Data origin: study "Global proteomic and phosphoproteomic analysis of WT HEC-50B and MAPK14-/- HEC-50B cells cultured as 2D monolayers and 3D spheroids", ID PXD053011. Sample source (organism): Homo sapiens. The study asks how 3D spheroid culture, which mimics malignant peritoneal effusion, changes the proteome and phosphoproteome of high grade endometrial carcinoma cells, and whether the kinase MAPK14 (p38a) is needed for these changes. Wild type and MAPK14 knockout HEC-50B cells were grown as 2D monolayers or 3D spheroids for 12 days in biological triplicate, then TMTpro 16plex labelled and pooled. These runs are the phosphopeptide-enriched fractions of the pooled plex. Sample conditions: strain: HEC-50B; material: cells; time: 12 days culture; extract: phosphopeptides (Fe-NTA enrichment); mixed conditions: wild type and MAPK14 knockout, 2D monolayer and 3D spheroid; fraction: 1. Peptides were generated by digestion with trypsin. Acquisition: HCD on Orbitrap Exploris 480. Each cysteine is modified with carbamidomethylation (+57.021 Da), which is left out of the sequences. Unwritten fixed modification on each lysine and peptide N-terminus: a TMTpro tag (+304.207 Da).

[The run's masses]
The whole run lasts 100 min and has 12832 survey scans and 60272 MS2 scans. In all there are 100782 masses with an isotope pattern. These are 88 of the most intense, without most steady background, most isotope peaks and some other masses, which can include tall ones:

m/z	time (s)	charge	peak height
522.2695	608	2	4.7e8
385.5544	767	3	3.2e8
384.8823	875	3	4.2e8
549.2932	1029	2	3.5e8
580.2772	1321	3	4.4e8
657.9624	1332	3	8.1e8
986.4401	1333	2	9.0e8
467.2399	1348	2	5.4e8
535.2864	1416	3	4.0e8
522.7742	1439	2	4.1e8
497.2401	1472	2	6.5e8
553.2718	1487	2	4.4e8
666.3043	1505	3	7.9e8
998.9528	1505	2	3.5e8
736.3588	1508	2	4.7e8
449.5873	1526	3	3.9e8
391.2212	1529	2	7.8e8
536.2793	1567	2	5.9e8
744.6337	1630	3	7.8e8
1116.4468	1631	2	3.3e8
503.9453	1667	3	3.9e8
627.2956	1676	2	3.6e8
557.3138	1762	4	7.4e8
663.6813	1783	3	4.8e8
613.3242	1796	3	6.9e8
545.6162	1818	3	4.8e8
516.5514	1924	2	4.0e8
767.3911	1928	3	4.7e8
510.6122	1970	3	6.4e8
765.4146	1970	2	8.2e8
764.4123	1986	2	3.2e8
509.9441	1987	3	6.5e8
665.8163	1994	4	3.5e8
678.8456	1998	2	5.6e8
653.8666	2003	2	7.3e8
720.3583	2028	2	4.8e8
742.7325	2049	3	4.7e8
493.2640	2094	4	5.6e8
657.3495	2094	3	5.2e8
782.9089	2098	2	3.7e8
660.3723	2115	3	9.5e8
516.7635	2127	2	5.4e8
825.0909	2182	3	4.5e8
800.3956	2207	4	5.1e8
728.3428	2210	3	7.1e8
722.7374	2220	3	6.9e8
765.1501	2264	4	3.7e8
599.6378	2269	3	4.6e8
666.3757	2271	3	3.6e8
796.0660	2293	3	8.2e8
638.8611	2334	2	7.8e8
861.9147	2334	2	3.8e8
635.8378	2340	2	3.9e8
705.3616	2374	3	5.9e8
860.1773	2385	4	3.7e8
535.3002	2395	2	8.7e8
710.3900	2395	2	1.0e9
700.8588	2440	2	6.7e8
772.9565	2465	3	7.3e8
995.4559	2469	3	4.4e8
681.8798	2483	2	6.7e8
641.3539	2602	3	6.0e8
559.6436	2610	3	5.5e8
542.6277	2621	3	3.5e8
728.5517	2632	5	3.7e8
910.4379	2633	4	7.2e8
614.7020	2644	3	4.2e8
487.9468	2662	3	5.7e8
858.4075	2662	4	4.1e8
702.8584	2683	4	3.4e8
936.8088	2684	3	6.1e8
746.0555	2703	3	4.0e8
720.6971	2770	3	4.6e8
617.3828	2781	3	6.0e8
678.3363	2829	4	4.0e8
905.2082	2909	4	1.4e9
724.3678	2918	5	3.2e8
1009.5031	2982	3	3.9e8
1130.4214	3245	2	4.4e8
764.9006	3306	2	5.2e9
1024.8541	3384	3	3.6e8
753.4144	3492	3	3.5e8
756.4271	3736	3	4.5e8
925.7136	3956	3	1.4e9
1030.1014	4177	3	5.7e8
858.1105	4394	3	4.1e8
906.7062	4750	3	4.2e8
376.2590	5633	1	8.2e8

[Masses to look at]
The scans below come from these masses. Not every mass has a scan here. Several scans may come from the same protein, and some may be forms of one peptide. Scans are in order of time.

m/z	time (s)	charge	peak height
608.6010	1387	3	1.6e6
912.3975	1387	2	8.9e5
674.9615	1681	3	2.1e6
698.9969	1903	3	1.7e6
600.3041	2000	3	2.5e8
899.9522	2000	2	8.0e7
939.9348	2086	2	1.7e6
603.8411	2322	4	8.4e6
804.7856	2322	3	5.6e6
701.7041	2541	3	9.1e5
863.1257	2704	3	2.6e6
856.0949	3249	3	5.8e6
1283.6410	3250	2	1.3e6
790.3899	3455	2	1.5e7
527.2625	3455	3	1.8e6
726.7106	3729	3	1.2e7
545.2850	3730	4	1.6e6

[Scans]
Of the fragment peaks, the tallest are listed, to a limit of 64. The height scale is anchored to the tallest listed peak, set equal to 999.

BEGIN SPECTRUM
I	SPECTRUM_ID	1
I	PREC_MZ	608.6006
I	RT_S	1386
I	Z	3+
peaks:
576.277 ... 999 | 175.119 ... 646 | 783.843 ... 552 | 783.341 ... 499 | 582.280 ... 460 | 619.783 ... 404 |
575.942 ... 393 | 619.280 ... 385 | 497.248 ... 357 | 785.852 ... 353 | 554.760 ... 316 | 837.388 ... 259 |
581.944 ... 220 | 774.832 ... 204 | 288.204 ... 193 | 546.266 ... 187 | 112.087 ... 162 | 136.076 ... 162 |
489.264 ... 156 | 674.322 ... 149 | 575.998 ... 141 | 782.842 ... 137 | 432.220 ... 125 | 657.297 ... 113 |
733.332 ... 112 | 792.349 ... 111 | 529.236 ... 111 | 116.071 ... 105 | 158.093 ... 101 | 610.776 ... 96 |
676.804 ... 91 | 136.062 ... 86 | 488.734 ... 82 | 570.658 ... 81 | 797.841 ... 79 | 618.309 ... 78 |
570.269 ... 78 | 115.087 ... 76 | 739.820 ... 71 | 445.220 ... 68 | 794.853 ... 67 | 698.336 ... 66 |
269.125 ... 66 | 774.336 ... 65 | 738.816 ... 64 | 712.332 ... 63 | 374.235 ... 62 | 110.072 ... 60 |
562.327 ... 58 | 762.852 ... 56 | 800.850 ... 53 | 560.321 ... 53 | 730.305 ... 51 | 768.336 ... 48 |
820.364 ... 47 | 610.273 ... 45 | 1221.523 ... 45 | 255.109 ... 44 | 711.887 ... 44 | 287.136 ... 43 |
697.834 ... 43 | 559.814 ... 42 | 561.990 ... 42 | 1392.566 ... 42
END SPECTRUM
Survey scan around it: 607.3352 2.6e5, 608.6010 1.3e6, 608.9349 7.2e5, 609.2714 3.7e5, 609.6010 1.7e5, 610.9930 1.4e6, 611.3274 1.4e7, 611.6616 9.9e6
Assigned peaks: {"immonium R-NH3": 112.09, "immonium Y": 136.08, "y1-NH3": 158.09, "y1": 175.12, "y2-NH3": 287.14, "y4": 432.22, "b5-H3PO4^2": 445.22, "y8-NH3^2": 488.73, "b2-H3PO4": 489.26, "y8^2": 497.25, "y5-NH3": 529.24, "y5": 546.27, "y9^2": 554.76, "parent-H3PO4^3": 575.94, "y10-H2O^2": 610.27, "y10-NH3^2": 610.78, "b3-H3PO4": 618.31, "y10^2": 619.28, "y10^2 iso1": 619.78, "y6-NH3": 657.30, "y6": 674.32, "y11^2": 676.80, "b4-H3PO4": 733.33, "y7-NH3": 820.36, "y7": 837.39, "b8": 1392.57}
First choice: S(ph)DEDRYQNGAER (prob. 0.99)
Protein: Pre-mRNA-splicing factor CWC22 homolog (CWC22, Q9HCG8)

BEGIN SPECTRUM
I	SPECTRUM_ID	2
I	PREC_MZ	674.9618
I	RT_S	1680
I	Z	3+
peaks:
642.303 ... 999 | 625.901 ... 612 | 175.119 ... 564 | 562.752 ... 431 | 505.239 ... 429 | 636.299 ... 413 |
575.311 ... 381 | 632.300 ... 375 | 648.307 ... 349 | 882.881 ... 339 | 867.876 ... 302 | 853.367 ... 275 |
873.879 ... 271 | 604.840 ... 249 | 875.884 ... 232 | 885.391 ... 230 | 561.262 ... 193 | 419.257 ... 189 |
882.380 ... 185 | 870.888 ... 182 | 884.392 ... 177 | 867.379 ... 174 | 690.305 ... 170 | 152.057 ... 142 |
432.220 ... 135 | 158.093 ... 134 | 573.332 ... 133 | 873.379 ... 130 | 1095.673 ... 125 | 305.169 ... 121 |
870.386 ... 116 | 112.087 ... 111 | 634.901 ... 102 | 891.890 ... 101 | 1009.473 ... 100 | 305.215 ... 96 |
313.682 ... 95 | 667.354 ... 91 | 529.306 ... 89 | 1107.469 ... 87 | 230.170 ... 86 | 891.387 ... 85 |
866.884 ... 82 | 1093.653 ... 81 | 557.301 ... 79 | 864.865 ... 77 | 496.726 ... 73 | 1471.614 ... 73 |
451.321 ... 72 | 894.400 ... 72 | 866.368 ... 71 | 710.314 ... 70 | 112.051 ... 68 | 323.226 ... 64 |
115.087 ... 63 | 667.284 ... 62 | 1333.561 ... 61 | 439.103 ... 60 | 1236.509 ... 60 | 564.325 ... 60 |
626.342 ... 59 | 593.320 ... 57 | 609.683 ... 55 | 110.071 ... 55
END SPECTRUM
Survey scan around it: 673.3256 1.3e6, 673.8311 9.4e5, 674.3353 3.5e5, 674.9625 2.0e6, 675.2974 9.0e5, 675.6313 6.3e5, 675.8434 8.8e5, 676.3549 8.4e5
Assigned peaks: {"immonium R-NH3": 112.09, "y1-NH3": 158.09, "y1": 175.12, "tag ion": 305.22, "b1": 419.26, "y3": 432.22, "y7-NH3^2": 496.73, "y7^2": 505.24, "y4": 561.26, "y8^2": 562.75, "b3-H3PO4": 575.31, "parent-H3PO4^3": 642.30, "y5": 690.31, "y11-H3PO4^2": 710.31, "y6": 853.37, "y7": 1009.47, "y8-NH3": 1107.47, "y9-NH3": 1236.51}
First choice: NSS(ph)PEDRYEEQER (prob. 0.85); alternatively NS(ph)SPEDRYEEQER (prob. 0.15)
The site of the modification is ambiguous.
Protein: Pre-mRNA-splicing factor CWC22 homolog (CWC22, Q9HCG8)

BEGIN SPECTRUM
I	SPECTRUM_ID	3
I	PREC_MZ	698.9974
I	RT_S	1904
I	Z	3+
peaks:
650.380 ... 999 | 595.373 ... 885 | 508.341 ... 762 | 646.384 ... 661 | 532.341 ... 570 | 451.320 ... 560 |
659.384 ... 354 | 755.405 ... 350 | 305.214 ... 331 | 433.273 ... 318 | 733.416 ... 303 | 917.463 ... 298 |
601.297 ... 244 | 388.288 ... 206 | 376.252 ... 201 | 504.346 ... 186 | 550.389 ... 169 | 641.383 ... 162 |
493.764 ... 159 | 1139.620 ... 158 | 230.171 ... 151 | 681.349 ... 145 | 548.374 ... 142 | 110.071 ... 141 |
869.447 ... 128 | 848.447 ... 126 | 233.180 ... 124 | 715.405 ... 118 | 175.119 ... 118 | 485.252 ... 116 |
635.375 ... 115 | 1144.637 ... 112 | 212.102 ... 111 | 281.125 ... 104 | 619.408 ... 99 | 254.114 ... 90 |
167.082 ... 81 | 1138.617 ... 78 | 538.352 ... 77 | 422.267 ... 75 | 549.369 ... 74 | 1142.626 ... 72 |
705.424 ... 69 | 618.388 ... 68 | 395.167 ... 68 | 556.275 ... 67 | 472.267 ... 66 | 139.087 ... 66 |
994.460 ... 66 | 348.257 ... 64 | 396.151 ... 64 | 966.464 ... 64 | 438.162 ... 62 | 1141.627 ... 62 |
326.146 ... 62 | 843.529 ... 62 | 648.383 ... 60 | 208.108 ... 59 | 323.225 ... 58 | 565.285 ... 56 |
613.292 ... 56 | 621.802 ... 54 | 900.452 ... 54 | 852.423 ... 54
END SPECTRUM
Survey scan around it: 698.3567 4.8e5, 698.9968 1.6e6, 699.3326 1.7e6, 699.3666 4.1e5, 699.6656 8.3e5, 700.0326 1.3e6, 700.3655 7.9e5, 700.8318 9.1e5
Assigned peaks: {"int(PN)": 212.10, "tag ion": 305.21, "int(PNN)": 326.15, "a1": 348.26, "b1": 376.25, "b2": 433.27, "y1": 451.32, "a3": 504.35, "y2": 508.34, "b3": 532.34, "y3": 595.37, "a4": 618.39, "b4": 646.38, "a5": 705.42, "b5-H2O": 715.41, "b5": 733.42, "y4": 755.41, "b6": 848.45, "y5-NH3": 852.42, "y5": 869.45, "b7-H3PO4": 917.46, "y6-NH3": 966.46}
First choice: AGVNSDS(ph)PNNCSGK (prob. 0.99)
Protein: Lysine-specific demethylase 3A (KDM3A, Q9Y4C1)

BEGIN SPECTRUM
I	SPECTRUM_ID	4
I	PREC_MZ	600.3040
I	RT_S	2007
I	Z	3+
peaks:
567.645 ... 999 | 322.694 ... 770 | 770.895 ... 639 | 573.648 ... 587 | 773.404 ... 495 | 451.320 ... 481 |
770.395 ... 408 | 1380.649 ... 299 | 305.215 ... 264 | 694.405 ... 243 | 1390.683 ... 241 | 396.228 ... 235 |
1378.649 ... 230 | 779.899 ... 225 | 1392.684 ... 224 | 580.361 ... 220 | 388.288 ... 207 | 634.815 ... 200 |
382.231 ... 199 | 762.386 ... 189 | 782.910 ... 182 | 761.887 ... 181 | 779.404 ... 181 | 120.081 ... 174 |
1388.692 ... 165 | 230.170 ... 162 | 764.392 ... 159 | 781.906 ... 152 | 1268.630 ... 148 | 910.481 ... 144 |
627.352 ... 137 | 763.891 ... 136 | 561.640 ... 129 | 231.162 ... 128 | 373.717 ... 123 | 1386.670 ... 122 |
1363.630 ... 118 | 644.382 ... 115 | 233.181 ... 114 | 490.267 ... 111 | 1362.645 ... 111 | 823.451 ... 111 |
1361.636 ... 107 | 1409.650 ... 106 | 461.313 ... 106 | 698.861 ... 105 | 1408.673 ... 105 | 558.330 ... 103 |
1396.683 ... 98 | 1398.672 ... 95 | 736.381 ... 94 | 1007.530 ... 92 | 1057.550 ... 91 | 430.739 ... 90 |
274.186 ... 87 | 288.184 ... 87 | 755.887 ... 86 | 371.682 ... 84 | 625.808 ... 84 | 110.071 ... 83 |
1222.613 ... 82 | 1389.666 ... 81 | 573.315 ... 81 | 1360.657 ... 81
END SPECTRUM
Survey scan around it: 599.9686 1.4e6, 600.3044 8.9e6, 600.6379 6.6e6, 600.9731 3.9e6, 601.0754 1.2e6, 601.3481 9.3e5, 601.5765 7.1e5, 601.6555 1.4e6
Assigned peaks: {"immonium F": 120.08, "b1^2": 231.16, "b2^2": 288.18, "tag ion": 305.22, "b3-H3PO4^2": 322.69, "b3^2": 371.68, "b4-H3PO4^2": 396.23, "y1": 451.32, "b1": 461.31, "b2-NH3": 558.33, "parent-H3PO4^3": 567.65, "y2": 580.36, "b8-H3PO4^2": 625.81, "b3-H3PO4": 644.38, "y3": 694.41, "y4": 823.45, "y5": 910.48, "b6-H3PO4": 1007.53, "y6": 1057.55}
First choice: RNS(ph)FSENEK (prob. 0.99)
Protein: Pre-mRNA-splicing factor CWC22 homolog (CWC22, Q9HCG8)

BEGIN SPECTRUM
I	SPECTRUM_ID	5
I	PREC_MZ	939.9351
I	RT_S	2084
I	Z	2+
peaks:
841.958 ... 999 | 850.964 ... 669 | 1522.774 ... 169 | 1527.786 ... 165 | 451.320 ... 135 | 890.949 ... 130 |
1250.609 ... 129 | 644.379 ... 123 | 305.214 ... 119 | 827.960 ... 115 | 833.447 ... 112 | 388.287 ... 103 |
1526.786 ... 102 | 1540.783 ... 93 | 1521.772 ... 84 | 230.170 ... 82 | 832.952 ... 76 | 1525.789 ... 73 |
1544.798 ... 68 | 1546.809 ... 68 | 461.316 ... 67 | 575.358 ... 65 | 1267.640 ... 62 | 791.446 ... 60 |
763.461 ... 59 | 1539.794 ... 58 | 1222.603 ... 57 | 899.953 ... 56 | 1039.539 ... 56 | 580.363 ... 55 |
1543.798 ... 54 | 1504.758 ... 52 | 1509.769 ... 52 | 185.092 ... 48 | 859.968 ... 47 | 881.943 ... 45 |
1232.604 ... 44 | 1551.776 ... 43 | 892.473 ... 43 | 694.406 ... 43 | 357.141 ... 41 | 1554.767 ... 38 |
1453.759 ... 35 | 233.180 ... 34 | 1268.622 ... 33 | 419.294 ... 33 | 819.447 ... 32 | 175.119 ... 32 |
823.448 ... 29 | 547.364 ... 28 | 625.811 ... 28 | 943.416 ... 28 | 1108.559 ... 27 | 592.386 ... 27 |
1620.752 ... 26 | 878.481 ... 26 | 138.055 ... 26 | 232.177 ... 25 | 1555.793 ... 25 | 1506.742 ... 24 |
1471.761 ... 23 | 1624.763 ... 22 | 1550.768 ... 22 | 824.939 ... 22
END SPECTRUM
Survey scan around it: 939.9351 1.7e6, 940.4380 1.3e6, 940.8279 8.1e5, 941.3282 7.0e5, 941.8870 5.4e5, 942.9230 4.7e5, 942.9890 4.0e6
Relative to scan 4, the neutral mass is about 79.97 Da heavier. Recurring here: that scan's b1, y1, y2, y3 and y4.
Assigned peaks: {"tag ion": 305.21, "y1": 451.32, "b1": 461.32, "a2": 547.36, "b2": 575.36, "y2": 580.36, "b3-H3PO4": 644.38, "y3": 694.41, "b4-H3PO4": 791.45, "y4": 823.45, "parent-H3PO4^2": 890.95, "y5-H3PO4": 892.47, "y6-H3PO4": 1039.54}
First choice: RNS(ph)FS(ph)ENEK (prob. 0.99)
Protein: Pre-mRNA-splicing factor CWC22 homolog (CWC22, Q9HCG8)

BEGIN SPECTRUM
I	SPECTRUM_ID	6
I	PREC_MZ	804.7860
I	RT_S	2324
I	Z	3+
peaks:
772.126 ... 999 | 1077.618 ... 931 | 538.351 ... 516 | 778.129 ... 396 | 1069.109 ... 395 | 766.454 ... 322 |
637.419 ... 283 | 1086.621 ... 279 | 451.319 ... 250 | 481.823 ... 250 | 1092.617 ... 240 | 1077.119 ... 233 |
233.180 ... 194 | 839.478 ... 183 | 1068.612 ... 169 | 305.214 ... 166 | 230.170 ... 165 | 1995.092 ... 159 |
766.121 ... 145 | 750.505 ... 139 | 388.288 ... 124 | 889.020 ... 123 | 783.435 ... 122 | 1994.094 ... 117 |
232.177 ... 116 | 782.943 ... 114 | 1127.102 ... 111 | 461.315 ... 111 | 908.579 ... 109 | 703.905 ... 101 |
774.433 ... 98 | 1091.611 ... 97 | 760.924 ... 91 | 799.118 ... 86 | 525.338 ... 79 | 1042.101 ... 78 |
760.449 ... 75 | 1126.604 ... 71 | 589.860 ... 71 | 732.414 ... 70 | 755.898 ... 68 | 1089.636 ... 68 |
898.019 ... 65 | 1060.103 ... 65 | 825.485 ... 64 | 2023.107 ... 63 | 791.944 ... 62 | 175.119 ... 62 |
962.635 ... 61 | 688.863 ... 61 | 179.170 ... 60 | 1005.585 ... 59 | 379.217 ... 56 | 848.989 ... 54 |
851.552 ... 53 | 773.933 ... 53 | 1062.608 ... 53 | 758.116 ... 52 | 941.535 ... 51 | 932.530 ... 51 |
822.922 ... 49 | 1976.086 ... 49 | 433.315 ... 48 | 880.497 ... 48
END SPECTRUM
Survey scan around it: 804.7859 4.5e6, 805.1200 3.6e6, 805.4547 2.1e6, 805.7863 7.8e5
Assigned peaks: {"tag ion": 305.21, "y1": 451.32, "b1": 461.32, "b3-H3PO4^2": 481.82, "b4-H3PO4^2": 525.34, "y2": 538.35, "b5-H3PO4^2": 589.86, "y3": 637.42, "b7-H3PO4^2": 703.91, "b8-H3PO4^2": 732.41, "y4": 750.51, "parent-H3PO4^3": 772.13, "b9-H3PO4^2": 782.94, "parent-NH3^3": 799.12, "b9-H2O^2": 822.92, "b10-H3PO4^2": 839.48, "y5": 851.55, "b11-H3PO4^2": 889.02, "y6": 908.58, "b12-H3PO4^2": 932.53, "b3-H3PO4": 962.64, "y7-NH3": 1005.59}
First choice: RKS(ph)SENNGTLVSK (prob. 0.98)
Protein: Lysine-specific demethylase 3A (KDM3A, Q9Y4C1)

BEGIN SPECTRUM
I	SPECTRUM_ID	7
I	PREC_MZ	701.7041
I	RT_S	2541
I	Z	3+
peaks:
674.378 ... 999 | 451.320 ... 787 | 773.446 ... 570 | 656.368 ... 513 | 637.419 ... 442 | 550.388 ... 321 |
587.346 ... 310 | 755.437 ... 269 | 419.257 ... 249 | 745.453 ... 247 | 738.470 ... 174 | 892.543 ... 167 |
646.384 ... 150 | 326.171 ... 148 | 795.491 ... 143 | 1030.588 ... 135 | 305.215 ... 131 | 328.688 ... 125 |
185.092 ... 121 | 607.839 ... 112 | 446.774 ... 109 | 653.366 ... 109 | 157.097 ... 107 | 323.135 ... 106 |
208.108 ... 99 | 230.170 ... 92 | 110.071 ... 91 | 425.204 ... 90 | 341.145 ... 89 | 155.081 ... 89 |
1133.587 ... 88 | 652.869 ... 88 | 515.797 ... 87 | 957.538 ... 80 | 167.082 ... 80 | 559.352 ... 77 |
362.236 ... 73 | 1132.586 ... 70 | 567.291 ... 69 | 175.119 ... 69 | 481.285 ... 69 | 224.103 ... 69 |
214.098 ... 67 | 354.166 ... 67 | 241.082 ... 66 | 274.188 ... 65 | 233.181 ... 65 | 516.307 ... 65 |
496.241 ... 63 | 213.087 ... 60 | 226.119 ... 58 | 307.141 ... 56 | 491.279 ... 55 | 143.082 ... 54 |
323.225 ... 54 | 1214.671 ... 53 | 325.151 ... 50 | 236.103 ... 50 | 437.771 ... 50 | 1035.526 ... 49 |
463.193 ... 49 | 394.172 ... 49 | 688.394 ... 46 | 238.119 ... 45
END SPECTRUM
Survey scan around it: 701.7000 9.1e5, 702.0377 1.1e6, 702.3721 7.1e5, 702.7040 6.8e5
Assigned peaks: {"int(GP)": 155.08, "int(PS-CO)": 157.10, "int(PS-H2O)": 167.08, "int(PS)": 185.09, "int(GPA)": 226.12, "tag ion": 305.22, "b1": 362.24, "b2": 419.26, "y6-H2O^2": 437.77, "y6^2": 446.77, "y1": 451.32, "y7-H3PO4^2": 481.29, "b3": 516.31, "y2": 550.39, "a4": 559.35, "b4": 587.35, "y3": 637.42, "a5": 646.38, "b5-H2O": 656.37, "b5": 674.38, "y4": 738.47, "a6": 745.45, "b6-H2O": 755.44, "b6": 773.45, "y5": 795.49, "y6": 892.54, "b8": 957.54}
First choice: GGPASVPSSS(ph)PGTSVK (prob. 0.90); alternatively GGPASVPSS(ph)SPGTSVK (prob. 0.05)
The site of the modification is ambiguous.
Protein: Cytoplasmic dynein 1 light intermediate chain 2 (DYNC1LI2, O43237)

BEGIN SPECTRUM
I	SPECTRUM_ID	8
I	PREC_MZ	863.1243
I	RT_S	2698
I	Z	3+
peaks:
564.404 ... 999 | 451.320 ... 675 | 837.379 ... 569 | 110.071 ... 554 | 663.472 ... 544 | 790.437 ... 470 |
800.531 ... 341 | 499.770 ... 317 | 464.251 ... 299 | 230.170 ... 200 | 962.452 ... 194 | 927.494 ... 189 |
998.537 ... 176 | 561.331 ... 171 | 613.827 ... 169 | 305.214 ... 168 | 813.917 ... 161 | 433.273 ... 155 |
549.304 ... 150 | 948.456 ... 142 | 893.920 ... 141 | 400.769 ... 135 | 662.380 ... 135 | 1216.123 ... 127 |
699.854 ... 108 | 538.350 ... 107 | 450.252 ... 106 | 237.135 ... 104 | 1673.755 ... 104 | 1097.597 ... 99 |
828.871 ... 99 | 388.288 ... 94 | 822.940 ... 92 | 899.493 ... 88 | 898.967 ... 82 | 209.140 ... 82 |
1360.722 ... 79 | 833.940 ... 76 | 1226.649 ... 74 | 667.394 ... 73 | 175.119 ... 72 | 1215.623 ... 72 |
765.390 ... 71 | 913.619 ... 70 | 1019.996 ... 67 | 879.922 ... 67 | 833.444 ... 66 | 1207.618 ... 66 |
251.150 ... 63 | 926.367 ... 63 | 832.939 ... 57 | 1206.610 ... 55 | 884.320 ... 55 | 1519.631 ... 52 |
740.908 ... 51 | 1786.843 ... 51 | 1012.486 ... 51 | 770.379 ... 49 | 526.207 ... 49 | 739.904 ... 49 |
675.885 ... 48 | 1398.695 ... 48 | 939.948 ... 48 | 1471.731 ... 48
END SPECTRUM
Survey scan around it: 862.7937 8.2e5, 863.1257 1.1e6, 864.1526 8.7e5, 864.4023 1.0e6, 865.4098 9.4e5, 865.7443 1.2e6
Assigned peaks: none made
First choice: unknown

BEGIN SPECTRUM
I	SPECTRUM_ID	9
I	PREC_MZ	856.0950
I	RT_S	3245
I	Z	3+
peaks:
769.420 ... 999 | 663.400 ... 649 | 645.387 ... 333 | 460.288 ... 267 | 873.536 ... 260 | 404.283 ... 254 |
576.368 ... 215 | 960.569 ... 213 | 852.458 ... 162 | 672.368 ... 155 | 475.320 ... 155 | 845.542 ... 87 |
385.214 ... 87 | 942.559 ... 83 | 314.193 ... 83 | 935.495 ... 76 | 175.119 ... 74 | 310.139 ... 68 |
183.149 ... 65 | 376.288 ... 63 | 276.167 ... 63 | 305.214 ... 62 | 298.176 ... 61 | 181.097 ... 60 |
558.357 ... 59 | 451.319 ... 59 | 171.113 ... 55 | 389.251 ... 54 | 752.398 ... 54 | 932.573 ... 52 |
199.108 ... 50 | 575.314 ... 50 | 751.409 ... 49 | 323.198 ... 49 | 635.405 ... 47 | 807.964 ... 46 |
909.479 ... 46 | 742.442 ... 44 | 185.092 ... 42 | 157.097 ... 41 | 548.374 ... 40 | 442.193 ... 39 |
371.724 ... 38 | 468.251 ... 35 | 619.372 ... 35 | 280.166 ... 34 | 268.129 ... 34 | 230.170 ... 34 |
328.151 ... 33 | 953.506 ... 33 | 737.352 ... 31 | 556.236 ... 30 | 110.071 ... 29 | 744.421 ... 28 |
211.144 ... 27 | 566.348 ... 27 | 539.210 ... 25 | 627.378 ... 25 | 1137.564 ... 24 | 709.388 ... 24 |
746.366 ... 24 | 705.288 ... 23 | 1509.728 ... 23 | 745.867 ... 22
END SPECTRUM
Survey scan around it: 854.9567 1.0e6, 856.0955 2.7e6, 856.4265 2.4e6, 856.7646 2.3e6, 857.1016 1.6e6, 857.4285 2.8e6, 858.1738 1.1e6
Assigned peaks: {"int(SP-CO)": 157.10, "int(PT-CO)": 171.11, "y1": 175.12, "int(PT-H2O)": 181.10, "int(PI-CO)": 183.15, "int(SP)": 185.09, "int(PT)": 199.11, "int(PI)": 211.14, "y2": 276.17, "int(SPI-H2O)": 280.17, "int(SPI)": 298.18, "tag ion": 305.21, "int(PPD)": 310.14, "int(PTE)": 328.15, "a1": 376.29, "y7^2": 385.21, "y3": 389.25, "b1": 404.28, "int(PTEN)": 442.19, "y4": 460.29, "b2": 475.32, "a3": 548.37, "int(PTENN)": 556.24, "b3-H2O": 558.36, "y5": 575.31, "b3": 576.37, "a4": 635.41, "b4-H2O": 645.39, "b4": 663.40, "y6": 672.37, "b5-H2O": 742.44, "y7-H2O": 751.41, "y7-NH3": 752.40, "y7": 769.42, "a6": 845.54, "y8-H3PO4": 852.46, "b6": 873.54, "a7": 932.57, "b7-H2O": 942.56, "y9-H3PO4": 953.51, "b7": 960.57}
First choice: VATSPISPTENNTT(ph)PPDALTR (prob. 0.95)
Protein: Serine/threonine-protein kinase PAK 1 (PAK1, Q13153)

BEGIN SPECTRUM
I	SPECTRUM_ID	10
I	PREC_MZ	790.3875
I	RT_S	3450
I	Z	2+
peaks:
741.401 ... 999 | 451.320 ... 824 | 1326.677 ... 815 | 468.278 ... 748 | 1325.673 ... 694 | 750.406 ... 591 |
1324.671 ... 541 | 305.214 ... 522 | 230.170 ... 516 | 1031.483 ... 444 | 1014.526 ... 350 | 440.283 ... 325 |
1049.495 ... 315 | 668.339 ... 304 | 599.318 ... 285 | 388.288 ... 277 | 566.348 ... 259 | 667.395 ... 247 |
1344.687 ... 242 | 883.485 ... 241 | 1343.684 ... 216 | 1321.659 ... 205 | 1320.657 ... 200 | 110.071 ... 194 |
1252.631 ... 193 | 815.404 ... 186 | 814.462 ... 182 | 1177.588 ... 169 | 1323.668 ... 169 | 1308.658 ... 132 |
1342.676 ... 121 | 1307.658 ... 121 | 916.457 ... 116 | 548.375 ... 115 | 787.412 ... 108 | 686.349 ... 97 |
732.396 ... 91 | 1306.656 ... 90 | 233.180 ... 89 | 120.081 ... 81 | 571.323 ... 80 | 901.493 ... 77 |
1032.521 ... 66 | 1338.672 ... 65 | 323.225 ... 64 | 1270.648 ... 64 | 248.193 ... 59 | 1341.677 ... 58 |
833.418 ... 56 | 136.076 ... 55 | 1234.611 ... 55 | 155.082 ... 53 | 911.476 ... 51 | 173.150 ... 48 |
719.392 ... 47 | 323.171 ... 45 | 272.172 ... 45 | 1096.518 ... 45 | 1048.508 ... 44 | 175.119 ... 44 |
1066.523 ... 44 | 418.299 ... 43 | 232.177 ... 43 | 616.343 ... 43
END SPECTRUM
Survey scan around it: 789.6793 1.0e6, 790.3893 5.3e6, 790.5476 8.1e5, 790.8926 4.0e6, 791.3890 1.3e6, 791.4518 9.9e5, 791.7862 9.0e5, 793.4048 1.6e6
Assigned peaks: {"immonium F": 120.08, "immonium Y": 136.08, "tag ion": 305.21, "a1": 440.28, "y1": 451.32, "b1": 468.28, "y2": 566.35, "a2": 571.32, "b2": 599.32, "y3": 667.40, "b3-H3PO4": 668.34, "parent-H3PO4^2": 741.40, "y4": 814.46, "b4-H3PO4": 815.40, "y5-H3PO4": 883.49, "b5-H3PO4": 916.46, "y6-H3PO4": 1014.53, "b6-H3PO4": 1031.48}
First choice: YMS(ph)FTDK (prob. 0.98)
Protein: Serine/threonine-protein kinase PAK 1 (PAK1, Q13153)

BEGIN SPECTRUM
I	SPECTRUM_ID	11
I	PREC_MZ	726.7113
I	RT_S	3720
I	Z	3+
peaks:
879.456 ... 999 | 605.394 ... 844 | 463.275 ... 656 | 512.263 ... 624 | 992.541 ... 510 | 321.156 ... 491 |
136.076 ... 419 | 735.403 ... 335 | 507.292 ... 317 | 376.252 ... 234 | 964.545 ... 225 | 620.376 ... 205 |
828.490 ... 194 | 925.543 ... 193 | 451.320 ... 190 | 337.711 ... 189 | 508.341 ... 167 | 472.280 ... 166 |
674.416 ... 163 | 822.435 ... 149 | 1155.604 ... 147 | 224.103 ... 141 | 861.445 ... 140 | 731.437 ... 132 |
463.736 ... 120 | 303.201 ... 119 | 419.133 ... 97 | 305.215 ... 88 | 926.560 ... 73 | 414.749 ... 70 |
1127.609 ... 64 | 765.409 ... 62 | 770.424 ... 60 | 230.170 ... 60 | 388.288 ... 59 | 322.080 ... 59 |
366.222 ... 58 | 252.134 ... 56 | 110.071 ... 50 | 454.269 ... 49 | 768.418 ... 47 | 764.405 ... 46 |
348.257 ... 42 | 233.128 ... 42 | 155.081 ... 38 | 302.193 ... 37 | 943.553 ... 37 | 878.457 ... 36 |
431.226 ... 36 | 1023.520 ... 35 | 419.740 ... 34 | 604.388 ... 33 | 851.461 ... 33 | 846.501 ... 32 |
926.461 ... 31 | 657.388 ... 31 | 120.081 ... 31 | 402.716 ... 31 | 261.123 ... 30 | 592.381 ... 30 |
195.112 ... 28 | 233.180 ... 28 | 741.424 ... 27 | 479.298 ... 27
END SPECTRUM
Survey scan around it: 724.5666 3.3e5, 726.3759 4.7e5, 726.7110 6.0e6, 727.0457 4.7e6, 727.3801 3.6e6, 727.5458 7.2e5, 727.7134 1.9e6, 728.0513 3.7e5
Assigned peaks: {"immonium Y": 136.08, "int(PG)": 155.08, "int(PP)": 195.11, "int(YP-CO)": 233.13, "int(PPG)": 252.13, "int(YP)": 261.12, "y3^2": 303.20, "tag ion": 305.22, "int(PGS(ph))": 322.08, "y4-H3PO4^2": 337.71, "a1": 348.26, "y5-H3PO4^2": 366.22, "b1": 376.25, "y6-H3PO4^2": 414.75, "int(PPGS(ph))": 419.13, "int(GIYP)": 431.23, "y1": 451.32, "y7-H3PO4^2": 463.28, "y6^2": 463.74, "a2": 479.30, "b2": 507.29, "y2": 508.34, "y7^2": 512.26, "a3": 592.38, "y3": 605.39, "b3": 620.38, "y4-H3PO4": 674.42, "y5-H3PO4": 731.44, "b4": 735.40, "b5": 822.44, "y6-H3PO4": 828.49, "a6": 851.46, "b6-H2O": 861.45, "b6": 879.46, "y7-H3PO4": 925.54, "y6": 926.46, "a7": 964.55, "b7": 992.54, "y7": 1023.52, "a8": 1127.61, "b8": 1155.60}
First choice: AMLDSGIYPPGS(ph)PGK (prob. 0.99)
Protein: SNARE-associated protein Snapin (SNAPIN, O95295)

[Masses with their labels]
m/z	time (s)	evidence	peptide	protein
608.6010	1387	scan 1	S(ph)DEDRYQNGAER	CWC22
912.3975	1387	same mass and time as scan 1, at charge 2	S(ph)DEDRYQNGAER	CWC22
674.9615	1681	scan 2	NSS(ph)PEDRYEEQER (site uncertain)	CWC22
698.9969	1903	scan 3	AGVNSDS(ph)PNNCSGK	KDM3A
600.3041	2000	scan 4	RNS(ph)FSENEK	CWC22
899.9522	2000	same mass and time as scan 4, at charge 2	RNS(ph)FSENEK	CWC22
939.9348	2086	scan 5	RNS(ph)FS(ph)ENEK	CWC22
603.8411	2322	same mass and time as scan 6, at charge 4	RKS(ph)SENNGTLVSK	KDM3A
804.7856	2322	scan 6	RKS(ph)SENNGTLVSK	KDM3A
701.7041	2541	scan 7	GGPASVPSSS(ph)PGTSVK (site uncertain)	DYNC1LI2
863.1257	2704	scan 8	unlabelled	-
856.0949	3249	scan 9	VATSPISPTENNTT(ph)PPDALTR	PAK1
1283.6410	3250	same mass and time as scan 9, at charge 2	VATSPISPTENNTT(ph)PPDALTR	PAK1
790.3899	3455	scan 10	YMS(ph)FTDK	PAK1
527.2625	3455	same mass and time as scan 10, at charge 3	YMS(ph)FTDK	PAK1
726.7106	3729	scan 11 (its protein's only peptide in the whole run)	AMLDSGIYPPGS(ph)PGK	SNAPIN (rests on one peptide)
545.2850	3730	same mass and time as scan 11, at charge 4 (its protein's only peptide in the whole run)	AMLDSGIYPPGS(ph)PGK	SNAPIN (rests on one peptide)

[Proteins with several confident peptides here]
- Scans 1, 2, 4 and 5: 3 peptides of Pre-mRNA-splicing factor CWC22 homolog (CWC22, Q9HCG8). These scans cover residues 26-38, 827-835 and 866-877 of its 908 residues.
- Scans 3 and 6: 2 peptides of Lysine-specific demethylase 3A (KDM3A, Q9Y4C1). These scans cover residues 262-274 and 457-470 of its 1321 residues.
- Scans 9 and 10: 2 peptides of Serine/threonine-protein kinase PAK 1 (PAK1, Q13153). These scans cover residues 142-148 and 217-237 of its 545 residues.